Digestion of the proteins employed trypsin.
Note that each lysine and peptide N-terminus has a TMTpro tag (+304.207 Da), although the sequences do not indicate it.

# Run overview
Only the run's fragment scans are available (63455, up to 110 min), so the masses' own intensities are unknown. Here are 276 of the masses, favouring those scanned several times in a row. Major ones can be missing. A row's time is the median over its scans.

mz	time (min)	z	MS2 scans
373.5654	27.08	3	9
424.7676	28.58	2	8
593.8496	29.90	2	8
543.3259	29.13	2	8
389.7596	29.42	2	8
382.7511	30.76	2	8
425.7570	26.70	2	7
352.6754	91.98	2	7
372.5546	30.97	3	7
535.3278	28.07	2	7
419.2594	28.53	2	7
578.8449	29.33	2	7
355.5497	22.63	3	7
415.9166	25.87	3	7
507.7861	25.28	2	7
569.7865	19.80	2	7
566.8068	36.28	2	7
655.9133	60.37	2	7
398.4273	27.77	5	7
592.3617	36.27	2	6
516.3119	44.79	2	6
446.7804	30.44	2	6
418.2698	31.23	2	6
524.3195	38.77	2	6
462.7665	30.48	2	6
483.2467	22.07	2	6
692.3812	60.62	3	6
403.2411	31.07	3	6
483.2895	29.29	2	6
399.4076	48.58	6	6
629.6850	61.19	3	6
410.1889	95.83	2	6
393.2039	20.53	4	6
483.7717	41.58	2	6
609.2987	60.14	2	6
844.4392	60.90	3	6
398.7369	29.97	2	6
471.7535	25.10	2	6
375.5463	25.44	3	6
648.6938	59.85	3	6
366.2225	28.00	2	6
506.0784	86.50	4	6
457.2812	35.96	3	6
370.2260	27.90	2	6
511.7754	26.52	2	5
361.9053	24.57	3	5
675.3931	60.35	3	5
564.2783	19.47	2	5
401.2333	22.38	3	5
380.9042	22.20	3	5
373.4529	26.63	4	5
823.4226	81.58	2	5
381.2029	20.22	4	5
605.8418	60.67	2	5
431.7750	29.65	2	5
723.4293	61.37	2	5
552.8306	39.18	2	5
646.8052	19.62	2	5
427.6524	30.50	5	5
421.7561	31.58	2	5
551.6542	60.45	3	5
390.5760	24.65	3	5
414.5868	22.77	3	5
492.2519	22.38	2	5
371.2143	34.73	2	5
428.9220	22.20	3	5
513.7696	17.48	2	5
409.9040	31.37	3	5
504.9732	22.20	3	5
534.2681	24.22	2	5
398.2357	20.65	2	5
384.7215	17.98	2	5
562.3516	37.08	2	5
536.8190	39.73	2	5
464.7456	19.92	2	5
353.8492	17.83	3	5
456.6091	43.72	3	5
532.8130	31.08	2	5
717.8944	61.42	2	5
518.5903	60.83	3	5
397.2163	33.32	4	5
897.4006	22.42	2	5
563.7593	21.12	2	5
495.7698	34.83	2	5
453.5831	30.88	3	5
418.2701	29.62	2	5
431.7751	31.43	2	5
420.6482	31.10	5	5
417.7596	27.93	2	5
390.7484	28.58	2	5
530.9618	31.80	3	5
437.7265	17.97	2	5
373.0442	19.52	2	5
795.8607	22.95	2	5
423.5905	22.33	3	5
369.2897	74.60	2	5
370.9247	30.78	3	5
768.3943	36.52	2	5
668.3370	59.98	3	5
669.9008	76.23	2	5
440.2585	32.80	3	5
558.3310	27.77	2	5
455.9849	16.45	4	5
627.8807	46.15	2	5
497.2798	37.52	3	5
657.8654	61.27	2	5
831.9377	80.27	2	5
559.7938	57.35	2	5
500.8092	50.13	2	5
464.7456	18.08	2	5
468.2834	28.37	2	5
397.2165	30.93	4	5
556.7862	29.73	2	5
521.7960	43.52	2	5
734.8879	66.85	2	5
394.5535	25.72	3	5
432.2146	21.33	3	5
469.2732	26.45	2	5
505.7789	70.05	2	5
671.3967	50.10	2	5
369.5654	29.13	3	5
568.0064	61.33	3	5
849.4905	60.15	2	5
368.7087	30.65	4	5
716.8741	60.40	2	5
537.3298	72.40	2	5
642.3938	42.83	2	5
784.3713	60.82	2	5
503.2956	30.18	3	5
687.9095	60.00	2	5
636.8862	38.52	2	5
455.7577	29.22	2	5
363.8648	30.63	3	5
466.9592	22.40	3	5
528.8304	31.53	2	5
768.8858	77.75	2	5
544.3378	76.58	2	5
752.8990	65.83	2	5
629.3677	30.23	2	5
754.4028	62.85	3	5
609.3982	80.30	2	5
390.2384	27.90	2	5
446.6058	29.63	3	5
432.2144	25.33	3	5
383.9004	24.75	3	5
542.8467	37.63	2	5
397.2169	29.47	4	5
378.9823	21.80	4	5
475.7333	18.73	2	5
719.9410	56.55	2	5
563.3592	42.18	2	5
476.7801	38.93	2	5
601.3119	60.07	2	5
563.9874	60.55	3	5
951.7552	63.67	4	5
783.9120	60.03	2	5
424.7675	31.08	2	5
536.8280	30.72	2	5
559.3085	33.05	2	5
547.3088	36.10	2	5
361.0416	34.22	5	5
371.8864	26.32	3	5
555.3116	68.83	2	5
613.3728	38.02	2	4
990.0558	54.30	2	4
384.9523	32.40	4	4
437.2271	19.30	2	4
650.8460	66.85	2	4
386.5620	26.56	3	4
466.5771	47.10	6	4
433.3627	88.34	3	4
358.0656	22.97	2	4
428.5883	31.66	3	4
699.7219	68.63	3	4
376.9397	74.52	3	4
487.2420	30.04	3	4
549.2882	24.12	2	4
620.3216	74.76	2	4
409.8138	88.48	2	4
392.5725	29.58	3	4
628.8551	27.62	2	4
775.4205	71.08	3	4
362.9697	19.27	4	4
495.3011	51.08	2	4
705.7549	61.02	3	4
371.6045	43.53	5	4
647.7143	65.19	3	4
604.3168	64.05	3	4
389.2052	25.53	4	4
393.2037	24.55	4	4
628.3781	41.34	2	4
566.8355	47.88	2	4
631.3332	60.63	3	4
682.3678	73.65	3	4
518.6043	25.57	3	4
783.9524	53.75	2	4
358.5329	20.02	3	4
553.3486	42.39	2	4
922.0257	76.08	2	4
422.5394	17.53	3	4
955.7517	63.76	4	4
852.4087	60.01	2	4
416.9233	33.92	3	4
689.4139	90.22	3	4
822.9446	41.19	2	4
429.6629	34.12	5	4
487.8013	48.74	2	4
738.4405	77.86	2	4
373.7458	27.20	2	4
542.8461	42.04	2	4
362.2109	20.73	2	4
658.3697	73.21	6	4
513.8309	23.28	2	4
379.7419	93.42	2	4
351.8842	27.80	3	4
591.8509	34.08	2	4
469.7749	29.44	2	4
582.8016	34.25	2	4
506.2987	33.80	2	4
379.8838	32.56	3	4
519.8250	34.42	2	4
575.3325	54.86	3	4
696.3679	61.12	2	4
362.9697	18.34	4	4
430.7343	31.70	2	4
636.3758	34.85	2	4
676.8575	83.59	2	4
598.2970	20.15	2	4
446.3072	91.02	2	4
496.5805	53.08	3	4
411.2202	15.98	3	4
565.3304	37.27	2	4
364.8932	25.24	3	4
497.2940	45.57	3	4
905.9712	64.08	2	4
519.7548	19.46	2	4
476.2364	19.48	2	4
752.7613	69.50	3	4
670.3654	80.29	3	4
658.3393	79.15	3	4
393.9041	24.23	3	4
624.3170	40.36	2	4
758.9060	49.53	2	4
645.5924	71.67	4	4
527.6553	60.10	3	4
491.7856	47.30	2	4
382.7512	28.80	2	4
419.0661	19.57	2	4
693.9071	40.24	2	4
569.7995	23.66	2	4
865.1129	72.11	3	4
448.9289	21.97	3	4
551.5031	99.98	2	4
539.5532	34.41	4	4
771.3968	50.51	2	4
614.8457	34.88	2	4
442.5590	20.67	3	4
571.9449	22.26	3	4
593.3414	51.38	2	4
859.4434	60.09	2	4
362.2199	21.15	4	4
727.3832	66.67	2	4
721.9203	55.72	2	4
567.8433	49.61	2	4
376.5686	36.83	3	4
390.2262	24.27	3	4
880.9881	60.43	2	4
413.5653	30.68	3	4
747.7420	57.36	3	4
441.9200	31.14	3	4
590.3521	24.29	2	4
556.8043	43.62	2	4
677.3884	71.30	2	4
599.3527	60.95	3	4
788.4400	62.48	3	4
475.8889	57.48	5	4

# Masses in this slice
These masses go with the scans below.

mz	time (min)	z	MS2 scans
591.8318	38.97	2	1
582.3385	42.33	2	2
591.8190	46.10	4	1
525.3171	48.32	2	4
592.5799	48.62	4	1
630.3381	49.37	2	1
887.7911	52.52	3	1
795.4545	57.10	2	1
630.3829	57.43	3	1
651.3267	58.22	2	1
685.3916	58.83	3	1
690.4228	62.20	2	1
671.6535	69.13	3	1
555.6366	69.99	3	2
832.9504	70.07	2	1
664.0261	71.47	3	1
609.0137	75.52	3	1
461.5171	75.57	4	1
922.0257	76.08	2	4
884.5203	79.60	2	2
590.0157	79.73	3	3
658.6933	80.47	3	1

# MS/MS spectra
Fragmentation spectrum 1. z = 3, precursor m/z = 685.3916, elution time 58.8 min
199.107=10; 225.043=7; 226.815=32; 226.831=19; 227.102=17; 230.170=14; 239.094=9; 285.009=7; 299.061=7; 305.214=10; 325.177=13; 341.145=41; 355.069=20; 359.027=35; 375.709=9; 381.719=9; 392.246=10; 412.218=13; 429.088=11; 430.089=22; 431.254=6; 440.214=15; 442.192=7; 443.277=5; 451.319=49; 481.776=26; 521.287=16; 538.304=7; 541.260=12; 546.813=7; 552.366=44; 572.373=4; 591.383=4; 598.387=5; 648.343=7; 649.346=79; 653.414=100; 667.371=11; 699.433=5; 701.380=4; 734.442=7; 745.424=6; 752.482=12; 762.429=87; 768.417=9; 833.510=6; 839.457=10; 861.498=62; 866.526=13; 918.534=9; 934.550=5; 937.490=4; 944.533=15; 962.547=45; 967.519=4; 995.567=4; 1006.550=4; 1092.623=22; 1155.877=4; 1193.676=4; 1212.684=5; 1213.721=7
Putative peptide: SEQLVTPENVTTK (prob. 99%)
Ion assignments:
653.414: y3
762.429: b4
649.346: b3
861.498: b5
451.319: y1
962.547: b6
552.366: y2
341.145: internal-PEN
1092.623: y7
227.102: internal-PE
521.287: b2
944.533: b6-H2O
440.214: internal-PENV
866.526: y5
752.482: y4
541.260: internal-PENVT
392.246: b1
199.107: internal-TP
305.214: cleaved tag
442.192: internal-TPEN
546.813: y7++
538.304: y7-NH3++
934.550: a6
1193.676: y8
995.567: y6

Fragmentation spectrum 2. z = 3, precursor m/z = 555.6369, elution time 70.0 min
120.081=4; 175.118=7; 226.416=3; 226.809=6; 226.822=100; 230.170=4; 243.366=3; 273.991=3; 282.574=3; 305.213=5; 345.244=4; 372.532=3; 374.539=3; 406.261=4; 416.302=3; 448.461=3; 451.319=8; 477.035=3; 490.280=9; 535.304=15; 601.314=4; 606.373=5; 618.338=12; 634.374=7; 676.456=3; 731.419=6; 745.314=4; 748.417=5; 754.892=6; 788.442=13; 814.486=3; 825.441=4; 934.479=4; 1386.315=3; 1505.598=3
Putative peptide: TEVNEGLQMLAR (prob. 99%)
Ion assignments:
535.304: b2
788.442: y7
618.338: y5
490.280: y4
634.374: b3
175.118: y1
731.419: y6
305.213: cleaved tag
748.417: b4
606.373: a3
934.479: b6
406.261: b1
601.314: y5-NH3

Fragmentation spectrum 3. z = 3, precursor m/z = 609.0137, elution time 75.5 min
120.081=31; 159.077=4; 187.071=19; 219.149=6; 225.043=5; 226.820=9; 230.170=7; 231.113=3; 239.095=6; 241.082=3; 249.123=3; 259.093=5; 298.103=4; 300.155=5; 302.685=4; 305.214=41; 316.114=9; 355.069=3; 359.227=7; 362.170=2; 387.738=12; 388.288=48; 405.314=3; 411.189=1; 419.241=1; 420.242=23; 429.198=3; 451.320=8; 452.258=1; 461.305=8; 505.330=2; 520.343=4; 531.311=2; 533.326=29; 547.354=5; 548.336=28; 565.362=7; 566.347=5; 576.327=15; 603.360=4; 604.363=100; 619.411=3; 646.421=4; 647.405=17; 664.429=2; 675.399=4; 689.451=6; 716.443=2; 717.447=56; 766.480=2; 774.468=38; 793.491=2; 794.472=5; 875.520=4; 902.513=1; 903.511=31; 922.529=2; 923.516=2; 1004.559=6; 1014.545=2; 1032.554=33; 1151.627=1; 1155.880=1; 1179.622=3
Putative peptide: none found

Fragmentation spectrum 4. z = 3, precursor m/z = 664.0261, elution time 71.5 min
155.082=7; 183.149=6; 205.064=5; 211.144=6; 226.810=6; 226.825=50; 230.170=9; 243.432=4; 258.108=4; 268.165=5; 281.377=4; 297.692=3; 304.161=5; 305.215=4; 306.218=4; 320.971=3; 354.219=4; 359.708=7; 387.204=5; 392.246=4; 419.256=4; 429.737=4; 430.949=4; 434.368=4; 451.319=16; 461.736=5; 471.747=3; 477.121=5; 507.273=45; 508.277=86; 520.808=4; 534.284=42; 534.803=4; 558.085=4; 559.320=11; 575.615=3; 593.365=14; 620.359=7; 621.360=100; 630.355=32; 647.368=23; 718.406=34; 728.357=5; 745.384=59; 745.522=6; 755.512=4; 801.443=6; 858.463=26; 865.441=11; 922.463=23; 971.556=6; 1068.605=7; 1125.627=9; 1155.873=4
Putative peptide: NDIAM[Oxidation]GPLIN[Deamidated]AAALER (prob. 99%)
Ion assignments:
745.384: y7
534.284: b2
718.406: b4
630.355: y6
858.463: y8
922.463: b6
647.368: b3
865.441: b5
559.320: y5
1125.627: y11
1068.605: y10
801.443: b5-CH4SO
971.556: y9
268.165: internal-GPL
304.161: y2
728.357: y7-NH3
429.737: y8++
534.803: y10++
419.256: b1
258.108: internal-N[Deamidated]AA
305.215: cleaved tag

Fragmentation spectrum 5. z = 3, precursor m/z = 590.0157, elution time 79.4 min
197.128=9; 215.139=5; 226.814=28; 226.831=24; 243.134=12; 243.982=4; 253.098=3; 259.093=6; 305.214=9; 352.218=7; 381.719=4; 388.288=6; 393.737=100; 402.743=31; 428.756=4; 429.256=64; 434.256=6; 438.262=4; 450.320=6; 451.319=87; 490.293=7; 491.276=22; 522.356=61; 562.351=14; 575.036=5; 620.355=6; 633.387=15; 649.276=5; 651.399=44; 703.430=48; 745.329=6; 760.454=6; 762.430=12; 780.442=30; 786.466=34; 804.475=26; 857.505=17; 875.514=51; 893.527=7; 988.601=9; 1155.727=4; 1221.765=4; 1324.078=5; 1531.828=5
Putative peptide: EGVITALEEAK (prob. 99%)
Ion assignments:
451.319: y1
522.356: y2
875.514: b6
703.430: b4
651.399: y3
786.466: b5-H2O
780.442: y4
804.475: b5
491.276: b2
857.505: b6-H2O
633.387: y3-H2O
562.351: a3
762.430: y4-H2O
243.134: internal-LE
197.128: internal-IT-H2O
988.601: b7
305.214: cleaved tag
893.527: y5
259.093: internal-EE
434.256: b1
215.139: internal-IT
381.719: y4-H2O++
438.262: y5-H2O++

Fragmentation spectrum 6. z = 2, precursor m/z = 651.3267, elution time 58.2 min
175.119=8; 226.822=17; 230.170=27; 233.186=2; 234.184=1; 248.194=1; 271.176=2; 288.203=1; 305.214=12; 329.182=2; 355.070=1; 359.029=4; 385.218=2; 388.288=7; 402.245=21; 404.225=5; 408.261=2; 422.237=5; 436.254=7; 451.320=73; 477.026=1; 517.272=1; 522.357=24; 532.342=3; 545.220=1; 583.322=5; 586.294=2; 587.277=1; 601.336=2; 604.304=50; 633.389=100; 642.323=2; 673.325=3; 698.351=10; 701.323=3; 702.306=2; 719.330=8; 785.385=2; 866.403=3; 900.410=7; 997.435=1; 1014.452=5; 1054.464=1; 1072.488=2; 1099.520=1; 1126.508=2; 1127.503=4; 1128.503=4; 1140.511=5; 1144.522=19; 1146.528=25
Putative peptide: MFN[Deamidated]SDNLR (prob. 99%)
Ion assignments:
604.304: y5
402.245: y3
305.214: cleaved tag
698.351: b3
719.330: y6
175.119: y1
900.410: b5
436.254: b1
1014.452: b6
583.322: b2
866.403: y7
701.323: y6-H2O
385.218: y3-NH3
785.385: b4
271.176: y2-NH3
586.294: y5-H2O
702.306: y6-NH3
642.323: p-H2O++
408.261: a1
288.203: y2
587.277: y5-NH3
997.435: b6-NH3
517.272: y4

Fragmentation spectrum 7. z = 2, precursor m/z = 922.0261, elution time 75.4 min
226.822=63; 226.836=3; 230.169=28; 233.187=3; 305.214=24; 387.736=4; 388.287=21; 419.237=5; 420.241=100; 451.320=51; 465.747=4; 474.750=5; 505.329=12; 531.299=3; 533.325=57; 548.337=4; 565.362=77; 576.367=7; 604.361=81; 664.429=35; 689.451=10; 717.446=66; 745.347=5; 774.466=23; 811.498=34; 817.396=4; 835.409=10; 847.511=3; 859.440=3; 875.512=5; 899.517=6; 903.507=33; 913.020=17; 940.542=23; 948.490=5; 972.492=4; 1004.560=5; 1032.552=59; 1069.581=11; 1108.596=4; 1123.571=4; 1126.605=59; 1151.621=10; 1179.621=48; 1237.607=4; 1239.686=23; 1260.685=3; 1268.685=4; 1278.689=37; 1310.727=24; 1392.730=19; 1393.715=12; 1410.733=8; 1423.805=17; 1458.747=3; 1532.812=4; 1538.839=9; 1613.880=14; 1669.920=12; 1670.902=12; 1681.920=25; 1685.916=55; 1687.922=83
Putative peptide: DIALGEEFVNK (prob. 99%)
Ion assignments:
420.241: b1
604.361: b3
565.362: y2
717.446: b4
1126.605: y7
1032.552: b7
533.325: b2
451.320: y1
1179.621: b8
1278.689: b9
664.429: y3
811.498: y4
903.507: b6
305.214: cleaved tag
1310.727: y9
940.542: y5
1239.686: y8
774.466: b5
1392.730: b10
913.020: p-H2O++
1423.805: y10
505.329: a2
1069.581: y6
1151.621: a8
689.451: a4
576.367: a3
1004.560: a7
875.512: a6
548.337: y2-NH3
1108.596: y7-H2O
1260.685: b9-H2O

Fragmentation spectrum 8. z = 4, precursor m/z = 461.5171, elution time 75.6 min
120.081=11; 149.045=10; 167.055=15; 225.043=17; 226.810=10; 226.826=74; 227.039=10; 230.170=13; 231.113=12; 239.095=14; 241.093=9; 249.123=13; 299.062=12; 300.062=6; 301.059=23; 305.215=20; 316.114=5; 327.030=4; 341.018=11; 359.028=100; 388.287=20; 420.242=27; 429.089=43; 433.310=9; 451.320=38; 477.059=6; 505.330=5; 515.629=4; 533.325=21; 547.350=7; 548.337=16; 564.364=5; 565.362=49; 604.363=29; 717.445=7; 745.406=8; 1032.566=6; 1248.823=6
Same neutral mass as scan 7, at another charge and at about the same time. The peaks in common include scan 7's b1, b2, b3, b4, y1 and y2.
Putative peptide: DIALGEEFVNK (prob. 99%)
Ion assignments:
565.362: y2
451.320: y1
604.363: b3
420.242: b1
533.325: b2
305.215: cleaved tag
548.337: y2-NH3
120.081: immonium F
433.310: y1-H2O
717.445: b4
547.350: y2-H2O
505.330: a2
316.114: internal-GEE

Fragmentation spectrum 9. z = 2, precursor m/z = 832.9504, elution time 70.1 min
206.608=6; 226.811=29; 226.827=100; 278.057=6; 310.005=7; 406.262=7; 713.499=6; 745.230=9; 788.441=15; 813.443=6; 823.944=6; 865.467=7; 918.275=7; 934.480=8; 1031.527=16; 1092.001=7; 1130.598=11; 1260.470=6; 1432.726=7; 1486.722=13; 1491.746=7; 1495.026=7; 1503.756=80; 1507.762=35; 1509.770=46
Same neutral mass as scan 2, in a different charge state and at about the same time. The peaks in common include scan 2's b1, b6 and y7.
Putative peptide: TEVNEGLQMLAR (prob. 90%)
Ion assignments:
1031.527: y9
788.441: y7
1130.598: y10
934.480: b6
406.262: b1
823.944: p-H2O++

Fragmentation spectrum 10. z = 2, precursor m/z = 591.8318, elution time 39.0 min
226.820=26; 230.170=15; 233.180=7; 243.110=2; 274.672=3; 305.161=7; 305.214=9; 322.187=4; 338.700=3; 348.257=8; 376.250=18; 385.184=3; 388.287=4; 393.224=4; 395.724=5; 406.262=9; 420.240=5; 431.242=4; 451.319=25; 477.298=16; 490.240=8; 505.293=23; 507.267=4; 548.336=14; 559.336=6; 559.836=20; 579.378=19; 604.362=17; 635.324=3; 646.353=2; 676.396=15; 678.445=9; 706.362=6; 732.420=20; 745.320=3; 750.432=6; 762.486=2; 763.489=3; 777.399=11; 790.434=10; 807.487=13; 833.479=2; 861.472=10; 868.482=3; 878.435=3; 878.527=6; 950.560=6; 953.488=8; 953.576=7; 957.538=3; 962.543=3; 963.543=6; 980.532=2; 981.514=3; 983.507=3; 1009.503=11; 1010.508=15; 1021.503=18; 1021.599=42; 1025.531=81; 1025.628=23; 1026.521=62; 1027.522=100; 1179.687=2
Putative peptide: TAAQNAFR (prob. 90%)
Ion assignments:
477.298: b2
676.396: b4
548.336: b3
777.399: y7
790.434: b5
861.472: b6
305.214: cleaved tag
406.262: b1
490.240: y4-NH3
305.161: y2-NH3
706.362: y6
322.187: y2
393.224: y3
507.267: y4
635.324: y5
833.479: a6

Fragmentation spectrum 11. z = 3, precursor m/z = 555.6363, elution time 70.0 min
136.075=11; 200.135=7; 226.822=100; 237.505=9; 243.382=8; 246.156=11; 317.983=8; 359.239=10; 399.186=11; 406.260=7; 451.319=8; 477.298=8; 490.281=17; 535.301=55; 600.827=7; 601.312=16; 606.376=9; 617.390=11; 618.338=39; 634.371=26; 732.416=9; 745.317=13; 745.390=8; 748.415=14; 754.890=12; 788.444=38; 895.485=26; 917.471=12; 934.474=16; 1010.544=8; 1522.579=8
The same neutral mass as scan 9, in a different charge state and at about the same time. The peaks in common include scan 9's b1, b6 and y7.
Putative peptide: TEVNEGLQMLAR (prob. 99%)
Ion assignments:
535.301: b2
618.338: y5
788.444: y7
634.371: b3
490.281: y4
601.312: y5-NH3
934.474: b6
748.415: b4
246.156: y2
359.239: y3
606.376: a3
406.260: b1

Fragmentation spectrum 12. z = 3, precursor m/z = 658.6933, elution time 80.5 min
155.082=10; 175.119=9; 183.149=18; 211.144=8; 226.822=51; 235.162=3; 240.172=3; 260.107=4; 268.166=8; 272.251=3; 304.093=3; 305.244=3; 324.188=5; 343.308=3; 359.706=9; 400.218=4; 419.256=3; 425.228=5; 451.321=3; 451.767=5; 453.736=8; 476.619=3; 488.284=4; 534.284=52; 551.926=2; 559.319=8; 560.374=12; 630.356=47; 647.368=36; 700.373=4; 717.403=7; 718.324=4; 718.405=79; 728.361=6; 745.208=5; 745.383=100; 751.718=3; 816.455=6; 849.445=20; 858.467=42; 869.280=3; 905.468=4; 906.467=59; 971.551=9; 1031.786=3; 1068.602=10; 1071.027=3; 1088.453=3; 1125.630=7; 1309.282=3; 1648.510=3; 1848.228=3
Relative to scan 4, the neutral mass is about 16.00 Da lighter. The peaks in common include that scan's b4, y5, y6, y7, y8, y9, y10 and y11. Moved by the same mass: that scan's b5 to 849.445, b6 to 906.467.
Putative peptide: NDIAMGPLIN[Deamidated]AAALER (prob. 99%)
Ion assignments:
745.383: y7
718.405: b4
906.467: b6
534.284: b2
630.356: y6
858.467: y8
647.368: b3
849.445: b5
183.149: internal-PL-CO
155.082: internal-GP
1068.602: y10
971.551: y9
175.119: y1
268.166: internal-GPL
211.144: internal-PL
559.319: y5
1125.630: y11
728.361: y7-NH3
488.284: y4
260.107: internal-AMG
400.218: y3-NH3
419.256: b1

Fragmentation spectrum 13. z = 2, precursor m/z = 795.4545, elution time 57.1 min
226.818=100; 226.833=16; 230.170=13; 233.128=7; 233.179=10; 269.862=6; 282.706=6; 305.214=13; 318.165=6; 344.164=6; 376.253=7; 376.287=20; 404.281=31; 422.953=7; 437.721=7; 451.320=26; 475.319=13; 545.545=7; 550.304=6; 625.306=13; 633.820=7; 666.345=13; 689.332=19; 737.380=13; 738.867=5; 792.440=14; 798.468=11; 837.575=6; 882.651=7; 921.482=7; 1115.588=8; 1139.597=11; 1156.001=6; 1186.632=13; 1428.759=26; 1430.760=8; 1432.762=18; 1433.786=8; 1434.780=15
Putative peptide: VATTN[Deamidated]EAFK (prob. 98%)
Ion assignments:
404.281: b1
451.320: y1
376.287: a1
792.440: b5
305.214: cleaved tag
475.319: b2
1186.632: y8
1139.597: b8
798.468: y4
1115.588: y7
921.482: b6

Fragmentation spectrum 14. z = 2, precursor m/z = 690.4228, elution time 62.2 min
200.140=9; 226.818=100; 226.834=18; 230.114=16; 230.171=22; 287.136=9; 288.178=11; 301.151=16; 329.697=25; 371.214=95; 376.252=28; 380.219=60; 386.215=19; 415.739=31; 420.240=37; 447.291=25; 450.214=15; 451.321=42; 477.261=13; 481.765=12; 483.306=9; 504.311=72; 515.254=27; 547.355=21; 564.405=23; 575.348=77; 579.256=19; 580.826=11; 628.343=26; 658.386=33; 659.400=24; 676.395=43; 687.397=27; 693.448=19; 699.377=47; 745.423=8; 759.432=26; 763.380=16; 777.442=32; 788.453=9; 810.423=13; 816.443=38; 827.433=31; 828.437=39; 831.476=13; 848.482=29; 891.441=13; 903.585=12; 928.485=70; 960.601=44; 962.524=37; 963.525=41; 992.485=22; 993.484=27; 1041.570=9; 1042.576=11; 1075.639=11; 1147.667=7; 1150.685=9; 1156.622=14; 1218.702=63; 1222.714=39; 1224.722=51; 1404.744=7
Putative peptide: DGPIELK (prob. 90%)
Ion assignments:
960.601: y6
451.321: y1
816.443: b5
420.240: b1
687.397: b4
564.405: y2
693.448: y3
477.261: b2
903.585: y5
788.453: a5
Probable second peptide in the scan: AAGATTANITQAIEQM[Oxidation]R, 3+, precursor 689.70. Ions: b2 447.291, y3 450.214, b3 504.311, b4 575.348, y4 579.256, b5 676.395, y6 763.380, b6 777.442, b7 848.482, y7 891.441, b8 962.524, y8 992.485

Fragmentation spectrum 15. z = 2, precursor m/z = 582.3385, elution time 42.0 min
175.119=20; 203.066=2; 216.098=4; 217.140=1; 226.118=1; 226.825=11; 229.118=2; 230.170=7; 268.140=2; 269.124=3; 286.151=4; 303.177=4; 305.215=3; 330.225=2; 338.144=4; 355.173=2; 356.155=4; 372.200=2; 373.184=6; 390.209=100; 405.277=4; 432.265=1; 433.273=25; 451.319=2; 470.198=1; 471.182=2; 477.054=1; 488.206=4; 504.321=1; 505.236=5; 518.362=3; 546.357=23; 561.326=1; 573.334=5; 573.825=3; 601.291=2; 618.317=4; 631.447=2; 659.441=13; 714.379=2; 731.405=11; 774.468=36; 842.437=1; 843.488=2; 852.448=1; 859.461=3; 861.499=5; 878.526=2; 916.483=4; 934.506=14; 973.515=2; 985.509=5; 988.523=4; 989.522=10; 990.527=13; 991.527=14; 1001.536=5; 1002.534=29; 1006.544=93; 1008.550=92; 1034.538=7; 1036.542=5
Putative peptide: QLIDSQR (prob. 99%)
Ion assignments:
390.209: y3
774.468: b4
433.273: b1
546.357: b2
175.119: y1
659.441: b3
731.405: y6
373.184: y3-NH3
861.499: b5
573.334: p-H2O++
505.236: y4
488.206: y4-NH3
286.151: y2-NH3
405.277: a1
303.177: y2
618.317: y5
216.098: internal-SQ
573.825: p-NH3++
518.362: a2
305.215: cleaved tag
631.447: a3
372.200: y3-H2O
714.379: y6-NH3
601.291: y5-NH3
229.118: internal-ID
203.066: internal-DS
843.488: b5-H2O

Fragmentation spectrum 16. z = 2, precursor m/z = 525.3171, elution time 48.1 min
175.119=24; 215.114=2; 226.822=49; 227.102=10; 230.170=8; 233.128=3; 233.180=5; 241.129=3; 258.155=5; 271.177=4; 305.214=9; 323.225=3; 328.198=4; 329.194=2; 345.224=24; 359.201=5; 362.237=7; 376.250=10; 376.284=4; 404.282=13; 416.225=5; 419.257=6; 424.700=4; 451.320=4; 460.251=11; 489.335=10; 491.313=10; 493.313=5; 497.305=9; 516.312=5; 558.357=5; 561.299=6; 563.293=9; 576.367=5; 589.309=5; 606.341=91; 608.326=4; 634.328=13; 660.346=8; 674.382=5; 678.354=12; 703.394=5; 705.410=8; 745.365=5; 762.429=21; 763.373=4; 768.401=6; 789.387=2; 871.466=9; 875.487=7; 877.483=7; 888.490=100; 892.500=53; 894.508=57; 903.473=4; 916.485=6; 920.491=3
Putative peptide: ALSEGLR (prob. 80%)
Ion assignments:
345.224: y3
175.119: y1
762.429: b5
376.250: b1
489.335: b2
305.214: cleaved tag
705.410: b4
561.299: y5
558.357: b3-H2O
516.312: p-H2O++
576.367: b3
674.382: y6
271.177: y2-NH3
328.198: y3-NH3

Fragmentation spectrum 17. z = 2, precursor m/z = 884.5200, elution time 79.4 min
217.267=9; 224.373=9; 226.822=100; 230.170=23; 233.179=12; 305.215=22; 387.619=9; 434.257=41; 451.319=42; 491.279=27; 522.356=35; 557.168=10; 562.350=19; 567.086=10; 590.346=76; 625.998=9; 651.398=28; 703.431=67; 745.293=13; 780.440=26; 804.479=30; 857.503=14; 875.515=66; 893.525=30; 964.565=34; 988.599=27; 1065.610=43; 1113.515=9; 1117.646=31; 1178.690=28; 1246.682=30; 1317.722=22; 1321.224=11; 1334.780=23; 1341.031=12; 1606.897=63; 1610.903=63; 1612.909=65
Same neutral mass as scan 5, at another charge and at about the same time. Shared peaks include that scan's b5, b6, b7, y1, y2, y3, y4 and y5.
Putative peptide: EGVITALEEAK (prob. 99%)
Ion assignments:
590.346: b3
703.431: b4
875.515: b6
1065.610: y7
451.319: y1
434.257: b1
522.356: y2
964.565: y6
1117.646: b8
804.479: b5
893.525: y5
1246.682: b9
651.398: y3
1178.690: y8
988.599: b7
491.279: b2
780.440: y4
1334.780: y10
305.215: cleaved tag
1317.722: b10
562.350: a3
857.503: b6-H2O

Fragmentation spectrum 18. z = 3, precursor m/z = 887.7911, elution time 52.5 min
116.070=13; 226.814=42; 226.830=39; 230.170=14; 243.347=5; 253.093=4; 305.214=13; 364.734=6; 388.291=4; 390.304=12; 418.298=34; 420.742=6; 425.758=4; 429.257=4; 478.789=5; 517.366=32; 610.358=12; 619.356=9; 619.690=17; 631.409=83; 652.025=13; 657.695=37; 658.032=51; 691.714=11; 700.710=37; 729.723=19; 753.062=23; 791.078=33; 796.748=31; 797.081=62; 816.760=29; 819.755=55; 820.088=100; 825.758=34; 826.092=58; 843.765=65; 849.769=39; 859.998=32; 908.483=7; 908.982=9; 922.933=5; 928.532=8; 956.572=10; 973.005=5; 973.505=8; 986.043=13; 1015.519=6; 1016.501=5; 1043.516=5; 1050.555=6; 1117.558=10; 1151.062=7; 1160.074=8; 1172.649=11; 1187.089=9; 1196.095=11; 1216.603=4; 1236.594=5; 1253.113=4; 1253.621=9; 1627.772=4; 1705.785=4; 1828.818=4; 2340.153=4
Putative peptide: IVNPEVTDKNHDESSNSAP (prob. 99%)
Ion assignments:
631.409: b3
418.298: b1
517.366: b2
859.998: b10++
305.214: cleaved tag
116.070: y1
986.043: b12++
390.304: a1
1172.649: b8
956.572: b6
928.532: b11++
1050.555: b13++
1705.785: y13

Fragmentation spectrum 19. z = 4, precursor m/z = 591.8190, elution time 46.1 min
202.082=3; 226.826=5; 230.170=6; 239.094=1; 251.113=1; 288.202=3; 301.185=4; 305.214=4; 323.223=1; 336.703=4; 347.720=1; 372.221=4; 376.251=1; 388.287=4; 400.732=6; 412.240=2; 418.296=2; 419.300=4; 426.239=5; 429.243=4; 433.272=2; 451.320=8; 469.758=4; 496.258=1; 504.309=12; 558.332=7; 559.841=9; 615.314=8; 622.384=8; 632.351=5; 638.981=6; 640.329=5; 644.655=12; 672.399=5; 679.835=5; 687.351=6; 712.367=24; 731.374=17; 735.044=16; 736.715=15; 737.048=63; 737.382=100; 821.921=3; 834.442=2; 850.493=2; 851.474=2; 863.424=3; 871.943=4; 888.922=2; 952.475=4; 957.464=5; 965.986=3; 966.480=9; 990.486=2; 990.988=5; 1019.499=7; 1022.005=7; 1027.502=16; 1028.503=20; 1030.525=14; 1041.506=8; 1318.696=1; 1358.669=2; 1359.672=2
Putative peptide: RGGFESYQERVEGNK (prob. 90%)
Ion assignments:
622.384: y3
451.320: y1
615.314: b8++
558.332: b3-NH3
426.239: b5++
957.464: b14++
632.351: y8++
679.835: b9++
305.214: cleaved tag
469.758: b6++
871.943: b12++
952.475: y14++
821.921: y11++
863.424: b12-NH3++
834.442: b5-NH3
1359.672: b9 13C
850.493: y5
851.474: b5
1358.669: b9

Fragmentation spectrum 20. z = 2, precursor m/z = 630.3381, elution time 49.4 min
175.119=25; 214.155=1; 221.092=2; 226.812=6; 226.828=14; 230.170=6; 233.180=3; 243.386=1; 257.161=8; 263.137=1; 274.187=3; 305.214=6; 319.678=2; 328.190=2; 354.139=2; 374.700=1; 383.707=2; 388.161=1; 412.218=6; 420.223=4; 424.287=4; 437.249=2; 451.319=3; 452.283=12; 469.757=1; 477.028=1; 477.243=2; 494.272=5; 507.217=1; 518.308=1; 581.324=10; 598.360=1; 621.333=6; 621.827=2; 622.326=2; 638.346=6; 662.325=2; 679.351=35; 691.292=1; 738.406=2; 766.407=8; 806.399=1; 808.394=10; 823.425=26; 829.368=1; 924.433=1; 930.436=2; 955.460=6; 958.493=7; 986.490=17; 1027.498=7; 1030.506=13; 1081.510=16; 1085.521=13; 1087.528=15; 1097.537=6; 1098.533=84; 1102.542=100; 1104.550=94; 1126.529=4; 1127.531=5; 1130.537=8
Putative peptide: FEGQGYVR (prob. 99%)
Ion assignments:
679.351: y6
823.425: b5
175.119: y1
986.490: b6
452.283: b1
581.324: b2
808.394: y7
257.161: y2-NH3
766.407: b4
958.493: a6
638.346: b3
305.214: cleaved tag
621.333: p-H2O++
494.272: y4
420.223: y3-NH3
424.287: a1
274.187: y2
477.243: y4-NH3
622.326: y5
621.827: p-NH3++
437.249: y3
662.325: y6-NH3
738.406: a4
806.399: b5-NH3

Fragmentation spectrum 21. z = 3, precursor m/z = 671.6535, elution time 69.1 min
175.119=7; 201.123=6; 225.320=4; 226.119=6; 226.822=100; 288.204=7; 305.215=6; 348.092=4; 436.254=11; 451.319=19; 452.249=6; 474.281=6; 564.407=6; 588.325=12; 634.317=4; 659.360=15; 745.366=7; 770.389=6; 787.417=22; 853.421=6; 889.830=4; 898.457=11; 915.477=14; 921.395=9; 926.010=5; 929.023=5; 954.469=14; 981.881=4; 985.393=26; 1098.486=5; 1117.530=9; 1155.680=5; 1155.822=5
Putative peptide: MM[Oxidation]DDGDLQQANWLR (prob. 70%); M[Oxidation]MDDGDLQQANWLR (prob. 30%)
Ion assignments, taking the likeliest candidate:
985.393: b6
787.417: y6
659.360: y5
915.477: y7
588.325: y4
898.457: y7-NH3
436.254: b1
921.395: b6-CH4SO
175.119: y1
288.204: y2
474.281: y3
770.389: y6-NH3
305.215: cleaved tag
1098.486: b7
634.317: b3-CH4SO

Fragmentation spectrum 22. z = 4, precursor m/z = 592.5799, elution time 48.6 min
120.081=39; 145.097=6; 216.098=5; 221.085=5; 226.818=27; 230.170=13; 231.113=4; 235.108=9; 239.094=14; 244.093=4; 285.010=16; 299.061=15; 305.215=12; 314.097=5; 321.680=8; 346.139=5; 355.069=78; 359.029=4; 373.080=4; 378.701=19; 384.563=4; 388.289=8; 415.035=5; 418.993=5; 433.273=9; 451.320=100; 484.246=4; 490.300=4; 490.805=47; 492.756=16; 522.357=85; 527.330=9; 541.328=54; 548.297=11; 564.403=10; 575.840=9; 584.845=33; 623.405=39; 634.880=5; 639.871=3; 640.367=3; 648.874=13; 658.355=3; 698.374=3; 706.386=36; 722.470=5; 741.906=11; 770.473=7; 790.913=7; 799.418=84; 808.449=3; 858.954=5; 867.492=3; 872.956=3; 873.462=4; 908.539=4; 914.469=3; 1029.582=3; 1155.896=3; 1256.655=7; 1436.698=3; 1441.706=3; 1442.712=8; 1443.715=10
Putative peptide: QDKTSQDADFTAK (prob. 99%)
Ion assignments:
451.320: y1
522.357: y2
799.418: b9++
541.328: b4++
490.805: b3++
623.405: y3
120.081: immonium F
706.386: b7++
584.845: b5++
648.874: b6++
305.215: cleaved tag
741.906: b8++
548.297: b2
575.840: b5-H2O++
433.273: b1
790.913: b9-NH3++
770.473: y4
216.098: internal-SQ
873.462: b10++ 13C
244.093: internal-QD
640.367: b6-H2O++ 13C
872.956: b10++
914.469: b11-H2O++
867.492: y5-H2O
639.871: b6-H2O++

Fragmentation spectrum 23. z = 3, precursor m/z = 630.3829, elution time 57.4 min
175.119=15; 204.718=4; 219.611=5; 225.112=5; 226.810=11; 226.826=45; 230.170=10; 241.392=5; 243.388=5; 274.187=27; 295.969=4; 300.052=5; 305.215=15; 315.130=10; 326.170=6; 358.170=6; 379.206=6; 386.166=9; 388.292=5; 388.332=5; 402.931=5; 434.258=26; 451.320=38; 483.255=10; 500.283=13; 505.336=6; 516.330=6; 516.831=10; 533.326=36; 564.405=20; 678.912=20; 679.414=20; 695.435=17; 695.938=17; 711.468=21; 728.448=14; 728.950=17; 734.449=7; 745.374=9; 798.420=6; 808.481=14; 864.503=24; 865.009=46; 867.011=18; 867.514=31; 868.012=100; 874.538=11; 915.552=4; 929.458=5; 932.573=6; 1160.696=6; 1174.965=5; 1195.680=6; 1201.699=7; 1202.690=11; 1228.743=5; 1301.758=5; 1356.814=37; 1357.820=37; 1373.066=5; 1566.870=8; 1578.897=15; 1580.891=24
Putative peptide: EVPVEVKPEVR (prob. 99%)
Ion assignments:
1357.820: y9 13C
1356.814: y9
533.326: b2
274.187: y2
434.258: b1
679.414: y9++ 13C
678.912: y9++
695.938: b7++ 13C
728.950: y10++ 13C
695.435: b7++
175.119: y1
305.215: cleaved tag
808.481: b9++
728.448: y10++
500.283: y4
483.255: y4-NH3
1160.696: y7
505.336: a2
516.330: y6++
326.170: internal-PVE
915.552: y5-NH3

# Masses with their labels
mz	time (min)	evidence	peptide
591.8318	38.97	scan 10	TAAQNAFR
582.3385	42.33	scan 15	QLIDSQR
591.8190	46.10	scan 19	RGGFESYQERVEGNK
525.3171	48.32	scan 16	ALSEGLR (uncertain)
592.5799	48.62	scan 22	QDKTSQDADFTAK
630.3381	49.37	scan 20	FEGQGYVR
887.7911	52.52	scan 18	IVNPEVTDKNHDESSNSAP
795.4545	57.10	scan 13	VATTN[Deamidated]EAFK
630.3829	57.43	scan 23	EVPVEVKPEVR
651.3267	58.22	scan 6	MFN[Deamidated]SDNLR
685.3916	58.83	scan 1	SEQLVTPENVTTK
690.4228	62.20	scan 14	DGPIELK
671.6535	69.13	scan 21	MM[Oxidation]DDGDLQQANWLR (site uncertain)
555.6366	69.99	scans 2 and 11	TEVNEGLQMLAR
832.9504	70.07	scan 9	TEVNEGLQMLAR
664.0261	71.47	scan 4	NDIAM[Oxidation]GPLIN[Deamidated]AAALER
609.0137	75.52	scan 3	unknown
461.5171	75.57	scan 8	DIALGEEFVNK
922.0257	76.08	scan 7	DIALGEEFVNK
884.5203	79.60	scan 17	EGVITALEEAK
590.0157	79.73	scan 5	EGVITALEEAK
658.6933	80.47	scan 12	NDIAMGPLIN[Deamidated]AAALER